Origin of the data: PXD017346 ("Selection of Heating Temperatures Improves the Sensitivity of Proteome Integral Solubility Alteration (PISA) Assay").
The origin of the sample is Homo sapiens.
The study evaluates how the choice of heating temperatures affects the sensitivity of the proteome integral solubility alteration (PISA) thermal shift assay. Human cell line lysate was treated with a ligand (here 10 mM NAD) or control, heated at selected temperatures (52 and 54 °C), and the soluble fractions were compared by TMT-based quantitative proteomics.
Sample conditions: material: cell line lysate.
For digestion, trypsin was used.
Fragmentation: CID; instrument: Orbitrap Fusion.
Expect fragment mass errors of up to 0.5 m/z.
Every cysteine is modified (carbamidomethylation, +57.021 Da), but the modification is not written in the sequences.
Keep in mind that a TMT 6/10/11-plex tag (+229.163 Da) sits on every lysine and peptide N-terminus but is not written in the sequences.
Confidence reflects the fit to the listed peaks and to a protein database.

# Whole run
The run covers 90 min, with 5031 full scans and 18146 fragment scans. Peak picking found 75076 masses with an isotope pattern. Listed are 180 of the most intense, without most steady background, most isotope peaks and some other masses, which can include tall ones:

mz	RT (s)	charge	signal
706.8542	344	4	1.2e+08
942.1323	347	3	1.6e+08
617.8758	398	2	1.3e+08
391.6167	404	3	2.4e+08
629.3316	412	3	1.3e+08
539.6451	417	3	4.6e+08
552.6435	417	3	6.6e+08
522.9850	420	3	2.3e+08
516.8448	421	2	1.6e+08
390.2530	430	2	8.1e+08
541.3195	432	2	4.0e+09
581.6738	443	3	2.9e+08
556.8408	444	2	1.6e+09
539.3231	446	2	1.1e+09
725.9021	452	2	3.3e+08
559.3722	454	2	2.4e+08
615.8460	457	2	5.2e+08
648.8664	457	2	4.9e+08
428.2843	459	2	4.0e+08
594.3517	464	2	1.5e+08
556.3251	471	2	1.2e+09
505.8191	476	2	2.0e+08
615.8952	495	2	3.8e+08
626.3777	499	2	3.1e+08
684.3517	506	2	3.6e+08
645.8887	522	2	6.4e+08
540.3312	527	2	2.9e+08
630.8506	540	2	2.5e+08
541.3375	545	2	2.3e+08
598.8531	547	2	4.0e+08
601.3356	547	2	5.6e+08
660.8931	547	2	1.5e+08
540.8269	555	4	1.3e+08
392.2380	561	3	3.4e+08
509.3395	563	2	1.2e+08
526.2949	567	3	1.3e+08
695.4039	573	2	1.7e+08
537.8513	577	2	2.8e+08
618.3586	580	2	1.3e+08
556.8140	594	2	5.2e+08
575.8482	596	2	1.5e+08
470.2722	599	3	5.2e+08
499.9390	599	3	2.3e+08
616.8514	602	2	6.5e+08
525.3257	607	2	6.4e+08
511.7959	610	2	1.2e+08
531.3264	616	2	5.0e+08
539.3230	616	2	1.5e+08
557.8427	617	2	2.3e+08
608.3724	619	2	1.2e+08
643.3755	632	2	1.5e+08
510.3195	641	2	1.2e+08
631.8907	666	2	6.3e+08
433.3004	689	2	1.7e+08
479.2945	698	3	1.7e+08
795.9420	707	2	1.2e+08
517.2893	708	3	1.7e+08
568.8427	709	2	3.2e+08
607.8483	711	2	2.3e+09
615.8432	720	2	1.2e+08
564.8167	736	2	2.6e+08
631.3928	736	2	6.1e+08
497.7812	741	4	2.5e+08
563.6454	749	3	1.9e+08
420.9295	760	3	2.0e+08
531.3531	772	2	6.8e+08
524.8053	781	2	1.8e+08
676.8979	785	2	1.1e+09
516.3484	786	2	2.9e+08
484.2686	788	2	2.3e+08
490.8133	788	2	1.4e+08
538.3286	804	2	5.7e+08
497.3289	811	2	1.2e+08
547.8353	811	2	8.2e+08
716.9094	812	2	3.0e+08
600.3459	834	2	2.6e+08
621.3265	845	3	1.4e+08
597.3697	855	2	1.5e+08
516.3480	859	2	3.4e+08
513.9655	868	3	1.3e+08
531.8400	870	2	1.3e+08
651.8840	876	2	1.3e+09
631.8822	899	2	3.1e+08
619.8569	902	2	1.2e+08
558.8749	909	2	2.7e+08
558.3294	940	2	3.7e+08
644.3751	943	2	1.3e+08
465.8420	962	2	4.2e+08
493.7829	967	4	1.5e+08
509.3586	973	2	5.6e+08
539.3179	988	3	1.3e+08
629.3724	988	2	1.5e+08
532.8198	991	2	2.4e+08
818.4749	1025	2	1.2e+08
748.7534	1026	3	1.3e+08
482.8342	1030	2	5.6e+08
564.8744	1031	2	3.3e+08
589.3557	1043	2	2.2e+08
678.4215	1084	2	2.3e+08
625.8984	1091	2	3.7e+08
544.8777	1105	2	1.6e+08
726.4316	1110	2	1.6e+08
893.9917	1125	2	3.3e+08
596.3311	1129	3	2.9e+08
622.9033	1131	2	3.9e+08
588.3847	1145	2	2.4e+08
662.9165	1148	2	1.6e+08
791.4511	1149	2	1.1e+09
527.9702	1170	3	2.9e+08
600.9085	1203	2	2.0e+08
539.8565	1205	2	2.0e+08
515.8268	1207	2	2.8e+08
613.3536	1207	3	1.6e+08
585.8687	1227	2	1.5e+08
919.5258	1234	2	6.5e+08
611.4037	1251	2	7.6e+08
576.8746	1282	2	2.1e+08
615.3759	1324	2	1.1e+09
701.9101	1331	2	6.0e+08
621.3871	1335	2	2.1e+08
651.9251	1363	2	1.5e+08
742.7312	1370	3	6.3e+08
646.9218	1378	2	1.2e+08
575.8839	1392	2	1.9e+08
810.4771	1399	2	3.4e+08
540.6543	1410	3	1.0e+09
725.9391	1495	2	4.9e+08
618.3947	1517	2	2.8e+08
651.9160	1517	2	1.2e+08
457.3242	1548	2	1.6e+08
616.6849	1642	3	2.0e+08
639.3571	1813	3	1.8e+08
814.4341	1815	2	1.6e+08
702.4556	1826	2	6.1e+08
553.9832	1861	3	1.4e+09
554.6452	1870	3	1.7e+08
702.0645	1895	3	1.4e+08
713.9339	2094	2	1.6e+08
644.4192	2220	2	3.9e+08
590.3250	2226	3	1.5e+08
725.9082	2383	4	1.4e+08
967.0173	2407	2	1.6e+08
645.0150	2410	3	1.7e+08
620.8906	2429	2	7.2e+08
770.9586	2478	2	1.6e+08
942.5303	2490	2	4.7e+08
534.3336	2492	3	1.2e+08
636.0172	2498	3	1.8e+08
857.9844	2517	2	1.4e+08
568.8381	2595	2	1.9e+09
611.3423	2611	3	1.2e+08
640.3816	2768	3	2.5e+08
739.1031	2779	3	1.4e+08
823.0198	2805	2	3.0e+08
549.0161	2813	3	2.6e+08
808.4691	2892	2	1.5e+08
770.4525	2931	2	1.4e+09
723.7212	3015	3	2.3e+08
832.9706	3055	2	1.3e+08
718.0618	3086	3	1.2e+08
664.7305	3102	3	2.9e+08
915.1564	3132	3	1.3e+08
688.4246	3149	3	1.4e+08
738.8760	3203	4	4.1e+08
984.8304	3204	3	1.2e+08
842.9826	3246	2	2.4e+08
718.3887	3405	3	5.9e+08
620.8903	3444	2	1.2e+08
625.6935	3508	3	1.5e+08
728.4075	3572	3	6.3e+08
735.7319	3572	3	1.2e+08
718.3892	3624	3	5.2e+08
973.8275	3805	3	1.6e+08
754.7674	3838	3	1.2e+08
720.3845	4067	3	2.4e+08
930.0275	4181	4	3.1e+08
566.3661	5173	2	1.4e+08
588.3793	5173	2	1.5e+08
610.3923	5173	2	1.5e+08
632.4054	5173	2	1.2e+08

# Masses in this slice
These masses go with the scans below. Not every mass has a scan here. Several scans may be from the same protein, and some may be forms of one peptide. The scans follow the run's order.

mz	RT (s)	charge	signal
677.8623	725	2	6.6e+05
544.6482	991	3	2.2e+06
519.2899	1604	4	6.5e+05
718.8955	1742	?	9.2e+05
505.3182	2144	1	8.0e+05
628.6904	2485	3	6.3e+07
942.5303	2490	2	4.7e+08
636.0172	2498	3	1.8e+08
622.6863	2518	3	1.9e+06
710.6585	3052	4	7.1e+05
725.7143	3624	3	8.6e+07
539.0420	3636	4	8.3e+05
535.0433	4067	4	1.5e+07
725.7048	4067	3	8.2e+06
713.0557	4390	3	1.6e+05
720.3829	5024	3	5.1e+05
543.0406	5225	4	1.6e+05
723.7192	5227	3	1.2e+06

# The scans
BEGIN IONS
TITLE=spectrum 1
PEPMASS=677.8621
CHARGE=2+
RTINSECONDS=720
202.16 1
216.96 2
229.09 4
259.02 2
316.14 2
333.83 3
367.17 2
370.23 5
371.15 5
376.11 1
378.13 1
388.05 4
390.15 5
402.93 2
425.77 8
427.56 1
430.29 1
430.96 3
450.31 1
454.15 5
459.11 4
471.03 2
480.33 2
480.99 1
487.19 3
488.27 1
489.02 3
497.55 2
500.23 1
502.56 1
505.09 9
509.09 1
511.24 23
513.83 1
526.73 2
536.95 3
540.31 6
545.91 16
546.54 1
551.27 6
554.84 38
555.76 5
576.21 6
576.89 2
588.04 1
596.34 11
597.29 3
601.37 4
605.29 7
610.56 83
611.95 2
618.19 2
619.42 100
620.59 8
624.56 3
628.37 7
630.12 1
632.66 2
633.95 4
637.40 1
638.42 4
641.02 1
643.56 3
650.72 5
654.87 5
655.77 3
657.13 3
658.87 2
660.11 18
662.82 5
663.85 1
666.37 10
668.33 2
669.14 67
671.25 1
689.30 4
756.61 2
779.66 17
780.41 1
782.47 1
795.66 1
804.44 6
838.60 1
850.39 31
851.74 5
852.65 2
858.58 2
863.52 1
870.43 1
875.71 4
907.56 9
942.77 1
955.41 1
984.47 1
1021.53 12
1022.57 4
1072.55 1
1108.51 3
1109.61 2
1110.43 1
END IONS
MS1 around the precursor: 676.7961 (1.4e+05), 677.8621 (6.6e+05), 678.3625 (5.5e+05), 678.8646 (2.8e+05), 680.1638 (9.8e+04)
Proposed sequence: HIADLAGNSEV
Estimated confidence: 0.99
Source protein: Alpha-enolase (ENO1, P06733)
Fragment ions:
mz,ion
229.09,y(2)-H2O
316.14,y(3)-H2O
367.17,b(1)
480.33,b(2)
487.19,y(5)-H2O
505.09,y(5)
511.24,b(8)++
545.91,b(9)-H2O++
551.27,b(3)
554.84,b(9)++
576.21,y(6)
619.42,b(10)++
638.42,a(4)
666.37,b(4)
669.14,precursor-H2O++
689.30,y(7)
779.66,b(5)
804.44,y(8)
850.39,b(6)
907.56,b(7)
1021.53,b(8)
1022.57,b(8) iso1
1108.51,b(9)
1109.61,b(9) iso1

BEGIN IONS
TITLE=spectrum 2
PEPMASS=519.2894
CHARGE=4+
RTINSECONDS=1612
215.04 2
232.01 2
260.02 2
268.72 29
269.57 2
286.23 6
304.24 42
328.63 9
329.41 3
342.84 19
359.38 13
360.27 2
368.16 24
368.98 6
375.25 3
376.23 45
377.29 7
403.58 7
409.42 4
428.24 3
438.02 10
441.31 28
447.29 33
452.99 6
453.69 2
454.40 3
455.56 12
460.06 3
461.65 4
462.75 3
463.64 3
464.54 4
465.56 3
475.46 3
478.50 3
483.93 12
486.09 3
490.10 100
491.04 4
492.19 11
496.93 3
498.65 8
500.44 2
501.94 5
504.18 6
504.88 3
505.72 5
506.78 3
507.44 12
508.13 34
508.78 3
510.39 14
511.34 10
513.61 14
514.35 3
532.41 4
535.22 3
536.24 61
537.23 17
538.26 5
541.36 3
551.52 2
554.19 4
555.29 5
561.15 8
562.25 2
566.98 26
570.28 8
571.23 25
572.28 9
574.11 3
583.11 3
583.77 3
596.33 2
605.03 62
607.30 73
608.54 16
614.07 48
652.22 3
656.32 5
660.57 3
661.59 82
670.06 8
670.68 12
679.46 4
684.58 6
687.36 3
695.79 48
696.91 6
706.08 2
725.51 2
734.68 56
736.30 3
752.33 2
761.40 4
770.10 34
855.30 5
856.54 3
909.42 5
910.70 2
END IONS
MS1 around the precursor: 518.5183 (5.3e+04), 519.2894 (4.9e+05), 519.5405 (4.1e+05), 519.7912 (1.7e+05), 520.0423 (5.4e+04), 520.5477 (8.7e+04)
Proposed sequence: VNQIGSVT[Dehydrated]ESLQACK
Estimated confidence: 0.45
Not ruled out: VNQIGS[Dehydrated]VTESLQACK (0.40); something else (0.15)
Same sequence; the site is what is uncertain.
Source protein: Alpha-enolase (ENO1, P06733) (or a close relative)
Fragment ions, assuming the first:
mz,ion
268.72,y(2)++
304.24,y(3)++
342.84,b(4)++
368.16,y(4)++
376.23,y(1)
377.29,y(1) iso1
536.24,y(2)
537.23,y(2) iso1
570.28,b(9)++
571.23,b(3)
572.28,b(3) iso1
605.03,b(10)-H2O++
607.30,y(3)
614.07,b(10)++
661.59,b(11)-H2O++
670.68,b(11)++
695.79,y(11)++
734.68,b(12)++
770.10,b(13)++

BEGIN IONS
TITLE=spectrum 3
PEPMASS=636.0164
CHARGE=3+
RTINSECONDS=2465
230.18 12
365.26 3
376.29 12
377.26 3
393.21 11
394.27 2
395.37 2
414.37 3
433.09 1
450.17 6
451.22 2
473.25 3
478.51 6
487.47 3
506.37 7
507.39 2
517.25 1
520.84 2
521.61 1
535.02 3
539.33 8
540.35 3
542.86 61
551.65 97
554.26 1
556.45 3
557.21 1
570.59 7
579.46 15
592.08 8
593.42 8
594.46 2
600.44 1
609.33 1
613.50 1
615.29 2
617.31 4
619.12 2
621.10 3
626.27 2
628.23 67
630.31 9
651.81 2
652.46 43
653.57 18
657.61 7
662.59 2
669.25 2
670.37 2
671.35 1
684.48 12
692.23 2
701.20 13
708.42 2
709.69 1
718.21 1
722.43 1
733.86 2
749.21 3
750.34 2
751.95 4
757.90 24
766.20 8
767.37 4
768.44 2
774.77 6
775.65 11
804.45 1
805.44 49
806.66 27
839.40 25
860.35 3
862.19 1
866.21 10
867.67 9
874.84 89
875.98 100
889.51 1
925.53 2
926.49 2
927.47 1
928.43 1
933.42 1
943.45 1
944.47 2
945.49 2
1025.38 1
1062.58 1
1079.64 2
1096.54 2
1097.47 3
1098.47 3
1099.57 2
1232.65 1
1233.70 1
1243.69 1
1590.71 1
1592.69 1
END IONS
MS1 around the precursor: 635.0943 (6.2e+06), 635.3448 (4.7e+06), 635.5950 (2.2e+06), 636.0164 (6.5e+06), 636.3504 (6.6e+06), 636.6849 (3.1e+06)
Proposed sequence: YISPDQLADLYK plus a sodium ion in place of a proton (+21.982 Da), site not determined
Estimated confidence: 0.90
Source protein: Alpha-enolase (ENO1, P06733)
Fragment ions:
mz,ion
365.26,a(1)
376.29,y(1)
377.26,y(1) iso1
393.21,b(1)
394.27,b(1) iso1
395.37,y(4)++
487.47,y(6)++
506.37,b(2)
507.39,b(2) iso1
539.33,y(2)
540.35,y(2) iso1
551.65,y(7)++
593.42,b(3)
594.46,b(3) iso1
628.23,b(9)++
630.31,precursor-H2O+++
652.46,y(3)
653.57,y(3) iso1
657.61,y(9)++
684.48,b(10)++
701.20,y(10)++
757.90,y(11)++
805.44,b(5)
860.35,y(5)

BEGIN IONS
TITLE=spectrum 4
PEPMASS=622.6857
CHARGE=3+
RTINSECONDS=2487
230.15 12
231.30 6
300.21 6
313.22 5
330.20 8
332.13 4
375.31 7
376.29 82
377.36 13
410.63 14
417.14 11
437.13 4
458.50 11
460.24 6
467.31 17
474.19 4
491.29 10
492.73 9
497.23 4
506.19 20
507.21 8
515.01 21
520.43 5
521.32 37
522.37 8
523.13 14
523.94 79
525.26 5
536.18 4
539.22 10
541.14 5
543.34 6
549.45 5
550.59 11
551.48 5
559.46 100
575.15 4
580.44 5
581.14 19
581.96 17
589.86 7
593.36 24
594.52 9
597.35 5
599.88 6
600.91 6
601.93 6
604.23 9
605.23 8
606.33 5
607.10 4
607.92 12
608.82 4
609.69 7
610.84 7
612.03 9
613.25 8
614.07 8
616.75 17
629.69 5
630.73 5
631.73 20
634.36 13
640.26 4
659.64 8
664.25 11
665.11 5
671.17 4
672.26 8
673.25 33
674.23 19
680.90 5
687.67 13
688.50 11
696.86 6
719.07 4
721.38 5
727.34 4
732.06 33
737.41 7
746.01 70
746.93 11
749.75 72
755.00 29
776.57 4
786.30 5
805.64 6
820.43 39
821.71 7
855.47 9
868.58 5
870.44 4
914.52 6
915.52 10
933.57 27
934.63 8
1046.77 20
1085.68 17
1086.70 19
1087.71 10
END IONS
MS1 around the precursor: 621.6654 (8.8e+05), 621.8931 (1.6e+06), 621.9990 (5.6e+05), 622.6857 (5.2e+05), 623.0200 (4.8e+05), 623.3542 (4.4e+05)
Proposed sequence: unassigned

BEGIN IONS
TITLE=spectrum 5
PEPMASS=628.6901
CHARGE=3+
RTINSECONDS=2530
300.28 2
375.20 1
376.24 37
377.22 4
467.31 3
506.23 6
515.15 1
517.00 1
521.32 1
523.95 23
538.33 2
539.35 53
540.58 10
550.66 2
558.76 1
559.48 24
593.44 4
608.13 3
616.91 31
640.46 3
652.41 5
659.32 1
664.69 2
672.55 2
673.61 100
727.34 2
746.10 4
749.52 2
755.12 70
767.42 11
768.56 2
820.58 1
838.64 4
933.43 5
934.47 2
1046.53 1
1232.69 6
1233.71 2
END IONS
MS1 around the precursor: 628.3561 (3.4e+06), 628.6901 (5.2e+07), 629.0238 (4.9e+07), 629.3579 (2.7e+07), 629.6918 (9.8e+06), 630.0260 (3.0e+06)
Relative to scan 3, the neutral mass is about 21.98 Da lighter. Recurring here: that scan's b(2), b(3), y(1), y(2) and y(3). Shifted by that mass, divided by the ion's charge: that scan's b(9)++ to 616.91, b(10)++ to 673.61, y(5) to 838.64.
Proposed sequence: YISPDQLADLYK
Estimated confidence: 0.99
Source protein: Alpha-enolase (ENO1, P06733)
Fragment ions:
mz,ion
376.24,y(1)
377.22,y(1) iso1
506.23,b(2)
523.95,b(7)++
539.35,y(2)
559.48,b(8)++
593.44,b(3)
616.91,b(9)++
652.41,y(3)
672.55,b(4)-H2O
673.61,b(10)++
746.10,b(11)-H2O++
755.12,b(11)++
767.42,y(4)
768.56,y(4) iso1
838.64,y(5)
933.43,b(6)
934.47,b(6) iso1
1046.53,b(7)
1232.69,b(9)
1233.71,b(9) iso1

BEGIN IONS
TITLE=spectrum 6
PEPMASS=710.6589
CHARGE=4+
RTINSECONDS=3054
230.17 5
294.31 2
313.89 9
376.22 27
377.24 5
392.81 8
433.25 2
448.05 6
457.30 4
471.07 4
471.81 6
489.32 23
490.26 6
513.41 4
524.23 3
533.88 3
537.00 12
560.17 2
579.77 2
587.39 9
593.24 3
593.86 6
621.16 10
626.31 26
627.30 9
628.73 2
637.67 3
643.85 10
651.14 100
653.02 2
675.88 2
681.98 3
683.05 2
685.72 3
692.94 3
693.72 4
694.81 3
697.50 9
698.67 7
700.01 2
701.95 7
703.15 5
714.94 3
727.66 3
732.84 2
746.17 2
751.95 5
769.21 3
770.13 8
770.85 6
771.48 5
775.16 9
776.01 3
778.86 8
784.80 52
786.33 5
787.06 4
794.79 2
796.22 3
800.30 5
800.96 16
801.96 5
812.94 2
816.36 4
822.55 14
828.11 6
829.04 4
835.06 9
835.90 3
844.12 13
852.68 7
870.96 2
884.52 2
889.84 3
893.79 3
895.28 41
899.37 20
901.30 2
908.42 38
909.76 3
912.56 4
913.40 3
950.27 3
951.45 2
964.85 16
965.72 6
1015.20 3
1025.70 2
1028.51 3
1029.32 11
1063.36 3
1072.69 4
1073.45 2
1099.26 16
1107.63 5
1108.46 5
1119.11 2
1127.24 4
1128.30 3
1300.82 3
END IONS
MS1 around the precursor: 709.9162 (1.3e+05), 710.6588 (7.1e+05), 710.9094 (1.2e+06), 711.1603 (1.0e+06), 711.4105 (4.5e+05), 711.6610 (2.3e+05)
Proposed sequence: KPQEMIDIWSQLQSAHLK
Estimated confidence: 0.99
Source protein: N-acetyllactosaminide beta-1,3-N-acetylglucosaminyltransferase 2 (B3GNT2, Q9NY97)
Fragment ions:
mz,ion
313.89,y(3)++
376.22,y(1)
377.24,y(1) iso1
489.32,y(2)
490.26,y(2) iso1
537.00,b(5)++
587.39,b(1)
621.16,y(9)++
626.31,y(3)
627.30,y(3) iso1
651.14,b(7)++
697.50,y(4)
828.11,y(12)++
835.06,b(10)-H2O++
844.12,b(10)++
884.52,y(13)++
899.37,b(11)-H2O++ or b(11)-NH3++
908.42,b(11)++
912.56,y(6)
913.40,y(6) iso1
964.85,b(12)++
1025.70,y(7)
1072.69,b(5)
1127.24,y(17)++
1300.82,b(7)

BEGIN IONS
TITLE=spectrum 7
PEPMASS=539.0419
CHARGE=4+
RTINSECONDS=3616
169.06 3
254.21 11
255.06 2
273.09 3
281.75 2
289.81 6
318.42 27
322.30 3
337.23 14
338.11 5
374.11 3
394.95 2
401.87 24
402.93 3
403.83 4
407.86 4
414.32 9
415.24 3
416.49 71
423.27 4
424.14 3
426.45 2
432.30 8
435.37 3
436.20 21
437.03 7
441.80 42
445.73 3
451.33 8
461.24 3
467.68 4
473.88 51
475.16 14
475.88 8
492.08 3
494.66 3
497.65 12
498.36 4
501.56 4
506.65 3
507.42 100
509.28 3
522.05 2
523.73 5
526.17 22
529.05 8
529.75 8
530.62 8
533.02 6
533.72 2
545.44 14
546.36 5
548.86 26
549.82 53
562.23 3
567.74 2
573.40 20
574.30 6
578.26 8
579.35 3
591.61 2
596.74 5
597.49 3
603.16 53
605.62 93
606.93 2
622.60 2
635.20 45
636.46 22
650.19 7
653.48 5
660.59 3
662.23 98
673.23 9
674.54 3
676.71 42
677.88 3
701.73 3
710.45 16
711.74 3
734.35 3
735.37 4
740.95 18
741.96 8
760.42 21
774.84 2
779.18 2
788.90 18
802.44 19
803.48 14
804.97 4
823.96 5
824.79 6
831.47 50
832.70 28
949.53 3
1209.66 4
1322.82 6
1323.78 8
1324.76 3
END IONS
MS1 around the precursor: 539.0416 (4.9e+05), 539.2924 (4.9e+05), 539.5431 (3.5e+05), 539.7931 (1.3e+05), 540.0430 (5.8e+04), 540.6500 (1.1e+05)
Proposed sequence: LAMQEFM[Oxidation]ILPVGAANFR
Estimated confidence: 0.99
Source protein: Alpha-enolase (ENO1, P06733)
Fragment ions:
mz,ion
254.21,y(4)++
318.42,y(6)++
322.30,y(2)
337.23,b(4)++
401.87,b(5)++
414.32,b(2)
415.24,b(2) iso1
416.49,y(8)++
436.20,y(3)
437.03,y(3) iso1
507.42,y(4)
529.75,y(10)++
545.44,b(3)
546.36,b(3) iso1
548.86,b(7)++
578.26,y(5)
579.35,y(5) iso1
603.16,y(11)++
605.62,b(8)++
635.20,y(6)
662.23,b(9)++
676.71,y(12)++
710.45,b(10)++
734.35,y(7)
740.95,y(13)++
788.90,b(12)++
802.44,b(5)
804.97,y(14)++
823.96,b(13)++
831.47,y(8)
949.53,b(6)
1209.66,b(8)
1322.82,b(9)

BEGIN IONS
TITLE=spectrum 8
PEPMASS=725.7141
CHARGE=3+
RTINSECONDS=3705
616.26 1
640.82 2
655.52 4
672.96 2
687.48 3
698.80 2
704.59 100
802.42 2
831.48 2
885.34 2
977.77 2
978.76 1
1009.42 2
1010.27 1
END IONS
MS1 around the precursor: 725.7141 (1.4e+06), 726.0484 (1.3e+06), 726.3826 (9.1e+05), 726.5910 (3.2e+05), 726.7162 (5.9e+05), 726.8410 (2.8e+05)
Proposed sequence: no peptide assigned

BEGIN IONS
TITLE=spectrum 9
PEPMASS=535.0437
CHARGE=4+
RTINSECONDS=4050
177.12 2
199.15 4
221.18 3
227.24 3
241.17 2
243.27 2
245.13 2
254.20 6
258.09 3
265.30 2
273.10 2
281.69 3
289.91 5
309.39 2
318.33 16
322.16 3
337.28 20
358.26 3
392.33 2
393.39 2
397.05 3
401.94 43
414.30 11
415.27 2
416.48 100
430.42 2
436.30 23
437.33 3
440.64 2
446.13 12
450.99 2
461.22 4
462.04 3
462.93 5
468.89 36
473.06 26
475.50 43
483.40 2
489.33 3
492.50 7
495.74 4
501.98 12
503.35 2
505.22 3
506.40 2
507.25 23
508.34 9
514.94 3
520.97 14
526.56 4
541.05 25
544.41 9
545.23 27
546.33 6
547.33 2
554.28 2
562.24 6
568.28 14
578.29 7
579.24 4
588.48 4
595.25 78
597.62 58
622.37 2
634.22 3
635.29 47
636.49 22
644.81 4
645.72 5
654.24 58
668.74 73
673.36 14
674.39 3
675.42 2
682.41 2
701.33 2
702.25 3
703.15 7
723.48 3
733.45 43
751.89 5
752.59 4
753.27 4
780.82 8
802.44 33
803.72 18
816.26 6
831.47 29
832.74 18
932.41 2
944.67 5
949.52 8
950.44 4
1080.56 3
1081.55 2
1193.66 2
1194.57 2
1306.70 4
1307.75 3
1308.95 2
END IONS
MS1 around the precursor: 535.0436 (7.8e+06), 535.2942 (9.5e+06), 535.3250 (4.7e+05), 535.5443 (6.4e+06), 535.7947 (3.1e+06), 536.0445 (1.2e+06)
Against scan 7, this peptide measures about 15.99 Da lighter. Recurring here: scan 7's y(3), y(4), y(4)++, y(5), y(6), y(6)++, y(8) and y(8)++. Moved by the same mass, divided by the ion's charge: that scan's b(7)++ to 541.05, b(8) to 1193.66, b(8)++ to 597.62, b(9) to 1306.70, b(9)++ to 654.24.
Proposed sequence: LAMQEFMILPVGAANFR
Estimated confidence: 0.99
Source protein: Alpha-enolase (ENO1, P06733)
Fragment ions:
mz,ion
254.20,y(4)++
318.33,y(6)++
322.16,y(2)
337.28,b(4)++
401.94,b(5)++
414.30,b(2)
415.27,b(2) iso1
416.48,y(8)++
436.30,y(3)
437.33,y(3) iso1
473.06,y(9)++
475.50,b(6)++
507.25,y(4)
508.34,y(4) iso1
541.05,b(7)++
545.23,b(3)
546.33,b(3) iso1
578.29,y(5)
595.25,y(11)++
597.62,b(8)++
635.29,y(6)
654.24,b(9)++
668.74,y(12)++
673.36,b(4)
674.39,b(4) iso1
751.89,b(11)++
802.44,b(5)
831.47,y(8)
949.52,b(6)
950.44,b(6) iso1
1080.56,b(7)
1081.55,b(7) iso1
1193.66,b(8)
1306.70,b(9)
1307.75,b(9) iso1

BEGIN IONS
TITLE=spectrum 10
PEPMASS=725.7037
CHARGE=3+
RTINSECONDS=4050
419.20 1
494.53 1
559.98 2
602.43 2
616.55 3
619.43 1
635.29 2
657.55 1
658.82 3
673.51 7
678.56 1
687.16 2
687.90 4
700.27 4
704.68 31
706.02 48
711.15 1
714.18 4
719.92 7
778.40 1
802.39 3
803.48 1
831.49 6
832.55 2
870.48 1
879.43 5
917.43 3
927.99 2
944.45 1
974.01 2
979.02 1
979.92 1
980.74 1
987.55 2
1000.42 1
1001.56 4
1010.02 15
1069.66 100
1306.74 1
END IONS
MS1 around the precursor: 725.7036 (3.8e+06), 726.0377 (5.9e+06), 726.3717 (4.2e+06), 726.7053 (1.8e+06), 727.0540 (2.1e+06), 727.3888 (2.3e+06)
Proposed sequence: unassigned

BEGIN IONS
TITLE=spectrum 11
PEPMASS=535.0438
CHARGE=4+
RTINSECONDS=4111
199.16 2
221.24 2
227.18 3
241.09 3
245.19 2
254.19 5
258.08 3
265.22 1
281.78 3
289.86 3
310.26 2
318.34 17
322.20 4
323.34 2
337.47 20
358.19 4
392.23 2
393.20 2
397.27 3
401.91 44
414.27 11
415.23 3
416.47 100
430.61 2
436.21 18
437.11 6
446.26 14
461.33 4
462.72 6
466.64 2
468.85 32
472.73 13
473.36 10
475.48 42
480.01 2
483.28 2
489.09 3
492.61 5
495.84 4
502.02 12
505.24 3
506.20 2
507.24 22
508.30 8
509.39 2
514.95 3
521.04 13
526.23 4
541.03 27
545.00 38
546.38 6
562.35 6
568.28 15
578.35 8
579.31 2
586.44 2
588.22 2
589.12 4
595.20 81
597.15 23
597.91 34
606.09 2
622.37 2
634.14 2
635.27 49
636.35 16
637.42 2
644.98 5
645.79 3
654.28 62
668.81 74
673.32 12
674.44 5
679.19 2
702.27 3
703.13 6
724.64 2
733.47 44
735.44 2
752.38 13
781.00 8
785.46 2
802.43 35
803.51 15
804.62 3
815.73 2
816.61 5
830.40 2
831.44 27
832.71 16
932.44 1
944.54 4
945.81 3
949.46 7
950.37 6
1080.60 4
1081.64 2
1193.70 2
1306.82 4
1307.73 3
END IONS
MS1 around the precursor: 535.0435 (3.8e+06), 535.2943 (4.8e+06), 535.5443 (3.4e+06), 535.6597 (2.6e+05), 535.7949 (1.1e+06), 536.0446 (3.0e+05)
Same precursor as scan 9. Recurring here: scan 9's y(5), y(6), y(6)++, y(8), y(8)++, y(9)++, y(11)++ and y(12)++.
Proposed sequence: LAMQEFMILPVGAANFR
Estimated confidence: 0.99
Source protein: Alpha-enolase (ENO1, P06733)
Fragment ions:
mz,ion
254.19,y(4)++
318.34,y(6)++
322.20,y(2)
337.47,b(4)++
401.91,b(5)++
414.27,b(2)
415.23,b(2) iso1
416.47,y(8)++
436.21,y(3)
437.11,y(3) iso1
472.73,y(9)++
475.48,b(6)++
507.24,y(4)
508.30,y(4) iso1
541.03,b(7)++
578.35,y(5)
579.31,y(5) iso1
595.20,y(11)++
597.15,b(8)++
635.27,y(6)
636.35,y(6) iso1
654.28,b(9)++
668.81,y(12)++
673.32,b(4)
674.44,b(4) iso1
752.38,b(11)++
802.43,b(5)
803.51,b(5) iso1
831.44,y(8)
944.54,y(9)
949.46,b(6)
1080.60,b(7)
1081.64,b(7) iso1
1193.70,b(8)
1306.82,b(9)
1307.73,b(9) iso1

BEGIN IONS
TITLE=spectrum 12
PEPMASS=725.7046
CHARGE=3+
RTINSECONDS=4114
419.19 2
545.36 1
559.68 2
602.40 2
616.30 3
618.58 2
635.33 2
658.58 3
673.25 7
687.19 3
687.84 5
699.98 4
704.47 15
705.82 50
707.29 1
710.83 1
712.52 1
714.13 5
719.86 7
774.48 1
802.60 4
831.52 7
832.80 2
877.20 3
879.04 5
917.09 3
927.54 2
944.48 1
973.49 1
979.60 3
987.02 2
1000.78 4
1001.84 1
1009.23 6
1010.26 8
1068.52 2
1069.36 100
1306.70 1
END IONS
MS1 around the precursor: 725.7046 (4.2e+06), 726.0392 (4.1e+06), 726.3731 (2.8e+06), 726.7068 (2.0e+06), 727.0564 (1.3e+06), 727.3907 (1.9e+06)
Proposed sequence: no confident match

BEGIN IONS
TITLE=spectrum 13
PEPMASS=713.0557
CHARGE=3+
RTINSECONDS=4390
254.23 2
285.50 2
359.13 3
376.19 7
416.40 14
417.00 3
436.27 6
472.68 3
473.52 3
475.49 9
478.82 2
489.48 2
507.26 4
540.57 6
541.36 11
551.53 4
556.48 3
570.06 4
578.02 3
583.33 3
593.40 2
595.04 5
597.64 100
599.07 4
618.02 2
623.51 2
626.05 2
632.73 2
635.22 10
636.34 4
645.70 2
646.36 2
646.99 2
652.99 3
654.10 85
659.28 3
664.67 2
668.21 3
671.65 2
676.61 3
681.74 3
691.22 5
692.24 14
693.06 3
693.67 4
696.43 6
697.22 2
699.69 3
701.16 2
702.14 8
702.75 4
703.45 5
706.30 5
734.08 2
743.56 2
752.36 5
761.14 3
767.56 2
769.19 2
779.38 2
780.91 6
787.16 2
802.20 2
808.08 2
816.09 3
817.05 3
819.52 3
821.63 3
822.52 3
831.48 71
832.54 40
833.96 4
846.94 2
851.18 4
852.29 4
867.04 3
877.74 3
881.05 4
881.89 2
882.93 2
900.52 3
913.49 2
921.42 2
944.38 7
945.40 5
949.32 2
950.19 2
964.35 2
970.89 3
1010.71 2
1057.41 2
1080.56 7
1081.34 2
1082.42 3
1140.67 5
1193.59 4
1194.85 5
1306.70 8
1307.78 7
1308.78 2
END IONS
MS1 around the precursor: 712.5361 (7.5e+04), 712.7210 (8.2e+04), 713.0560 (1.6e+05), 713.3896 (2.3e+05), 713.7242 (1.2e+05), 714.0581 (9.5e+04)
The same neutral mass as scan 9, at another charge, but 6 min later. The peaks in common include scan 9's b(8)++, b(9), b(9)++, y(3), y(4), y(6), y(8) and y(8)++.
Proposed sequence: LAMQEFMILPVGAANFR
Estimated confidence: 0.99
Source protein: Alpha-enolase (ENO1, P06733)
Fragment ions:
mz,ion
416.40,y(8)++
436.27,y(3)
475.49,b(6)++
507.26,y(4)
597.64,b(8)++
635.22,y(6)
636.34,y(6) iso1
654.10,b(9)++
831.48,y(8)
832.54,y(8) iso1
1080.56,b(7)
1193.59,b(8)
1306.70,b(9)
1307.78,b(9) iso1

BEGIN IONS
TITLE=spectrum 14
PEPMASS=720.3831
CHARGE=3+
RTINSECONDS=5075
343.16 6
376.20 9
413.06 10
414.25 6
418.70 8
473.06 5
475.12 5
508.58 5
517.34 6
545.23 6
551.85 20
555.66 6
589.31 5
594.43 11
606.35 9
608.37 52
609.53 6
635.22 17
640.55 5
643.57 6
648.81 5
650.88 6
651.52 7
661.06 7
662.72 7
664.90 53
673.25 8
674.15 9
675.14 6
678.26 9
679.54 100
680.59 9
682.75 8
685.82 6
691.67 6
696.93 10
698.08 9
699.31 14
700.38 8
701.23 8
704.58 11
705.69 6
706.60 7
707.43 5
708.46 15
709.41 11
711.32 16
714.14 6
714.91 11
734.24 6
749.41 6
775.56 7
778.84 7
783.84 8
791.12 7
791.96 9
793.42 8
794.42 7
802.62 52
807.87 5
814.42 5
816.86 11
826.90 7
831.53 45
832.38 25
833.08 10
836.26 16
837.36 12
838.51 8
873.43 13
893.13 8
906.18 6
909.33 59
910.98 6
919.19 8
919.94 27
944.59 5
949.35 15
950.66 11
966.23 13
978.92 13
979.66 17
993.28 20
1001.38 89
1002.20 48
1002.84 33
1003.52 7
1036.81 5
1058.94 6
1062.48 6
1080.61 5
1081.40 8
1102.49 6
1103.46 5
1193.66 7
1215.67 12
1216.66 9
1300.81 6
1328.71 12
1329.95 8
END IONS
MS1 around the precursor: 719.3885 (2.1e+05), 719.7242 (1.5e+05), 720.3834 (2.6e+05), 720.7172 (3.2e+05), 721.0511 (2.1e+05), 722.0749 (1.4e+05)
Proposed sequence: none found

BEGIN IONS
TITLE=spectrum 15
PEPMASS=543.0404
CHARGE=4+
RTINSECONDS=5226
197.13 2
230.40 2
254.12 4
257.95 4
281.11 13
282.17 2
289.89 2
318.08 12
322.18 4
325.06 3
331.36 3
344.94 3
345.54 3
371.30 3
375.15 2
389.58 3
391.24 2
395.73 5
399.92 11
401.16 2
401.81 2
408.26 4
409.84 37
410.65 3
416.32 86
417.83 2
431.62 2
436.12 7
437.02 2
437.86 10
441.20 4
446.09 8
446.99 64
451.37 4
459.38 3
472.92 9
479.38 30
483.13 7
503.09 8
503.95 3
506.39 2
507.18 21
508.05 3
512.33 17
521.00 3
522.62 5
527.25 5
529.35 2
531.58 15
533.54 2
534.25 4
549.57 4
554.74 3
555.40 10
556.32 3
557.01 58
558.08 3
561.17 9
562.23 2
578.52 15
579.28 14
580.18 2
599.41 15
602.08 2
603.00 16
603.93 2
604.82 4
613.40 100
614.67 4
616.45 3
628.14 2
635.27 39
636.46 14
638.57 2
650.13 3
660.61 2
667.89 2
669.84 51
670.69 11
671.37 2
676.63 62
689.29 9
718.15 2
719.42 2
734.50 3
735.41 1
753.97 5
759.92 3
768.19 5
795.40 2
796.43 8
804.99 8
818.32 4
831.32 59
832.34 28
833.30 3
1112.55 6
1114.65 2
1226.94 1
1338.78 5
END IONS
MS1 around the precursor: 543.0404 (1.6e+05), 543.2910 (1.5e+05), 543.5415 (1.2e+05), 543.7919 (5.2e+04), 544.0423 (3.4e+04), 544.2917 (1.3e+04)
Relative to scan 7, this peptide measures about 15.99 Da heavier. Recurring here: that scan's y(6)++, y(7), y(8), y(8)++, y(10)++, y(11)++, y(12)++ and y(14)++. Moved by the same mass, divided by the ion's charge: that scan's b(5) to 818.32, b(5)++ to 409.84, b(7)++ to 557.01, b(8)++ to 613.40, b(9) to 1338.78.
Proposed sequence: LAM[Oxidation]QEFM[Oxidation]ILPVGAANFR
Estimated confidence: 0.99
Source protein: Alpha-enolase (ENO1, P06733)
Fragment ions:
mz,ion
318.08,y(6)++
322.18,y(2)
409.84,b(5)++
416.32,y(8)++
436.12,y(3)
437.02,y(3) iso1
472.92,y(9)++
507.18,y(4)
508.05,y(4) iso1
529.35,y(10)++
557.01,b(7)++
561.17,b(3) or y(5)-NH3
578.52,y(5)
603.00,y(11)++
613.40,b(8)++
635.27,y(6)
636.46,y(6) iso1
669.84,b(9)++
671.37,b(4)-H2O
676.63,y(12)++
689.29,b(4)
734.50,y(7)
735.41,y(7) iso1
804.99,y(14)++
818.32,b(5)
831.32,y(8)
832.34,y(8) iso1
1112.55,b(7)
1338.78,b(9)

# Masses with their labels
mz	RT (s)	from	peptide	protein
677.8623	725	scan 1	HIADLAGNSEV	ENO1
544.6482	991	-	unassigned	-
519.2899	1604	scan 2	VNQIGSVT[Dehydrated]ESLQACK (site uncertain)	ENO1 (or a close relative)
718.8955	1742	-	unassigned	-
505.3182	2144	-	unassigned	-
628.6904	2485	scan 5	YISPDQLADLYK	ENO1
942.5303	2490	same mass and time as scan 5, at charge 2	YISPDQLADLYK	ENO1
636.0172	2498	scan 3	YISPDQLADLYK and a sodium ion in place of a proton (+21.982 Da), position not fixed by the fragments	ENO1
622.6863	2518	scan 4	unassigned	-
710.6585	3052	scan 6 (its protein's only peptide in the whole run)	KPQEMIDIWSQLQSAHLK	B3GNT2 (rests on one peptide)
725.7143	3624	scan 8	unassigned	-
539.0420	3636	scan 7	LAMQEFM[Oxidation]ILPVGAANFR	ENO1
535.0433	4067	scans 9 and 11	LAMQEFMILPVGAANFR	ENO1
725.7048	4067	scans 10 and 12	unassigned	-
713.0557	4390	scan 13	LAMQEFMILPVGAANFR	ENO1
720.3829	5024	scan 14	unassigned	-
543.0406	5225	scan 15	LAM[Oxidation]QEFM[Oxidation]ILPVGAANFR	ENO1
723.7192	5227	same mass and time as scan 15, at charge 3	LAM[Oxidation]QEFM[Oxidation]ILPVGAANFR	ENO1

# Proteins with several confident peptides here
- Scans 1, 2, 3, 5, 7, 9, 11, 13 and 15: 4 peptides of Alpha-enolase (ENO1, P06733). These scans cover residues 133-143, 163-179, 270-281 and 344-358 of its 434 residues. 1 of the peptides could also come from a close relative.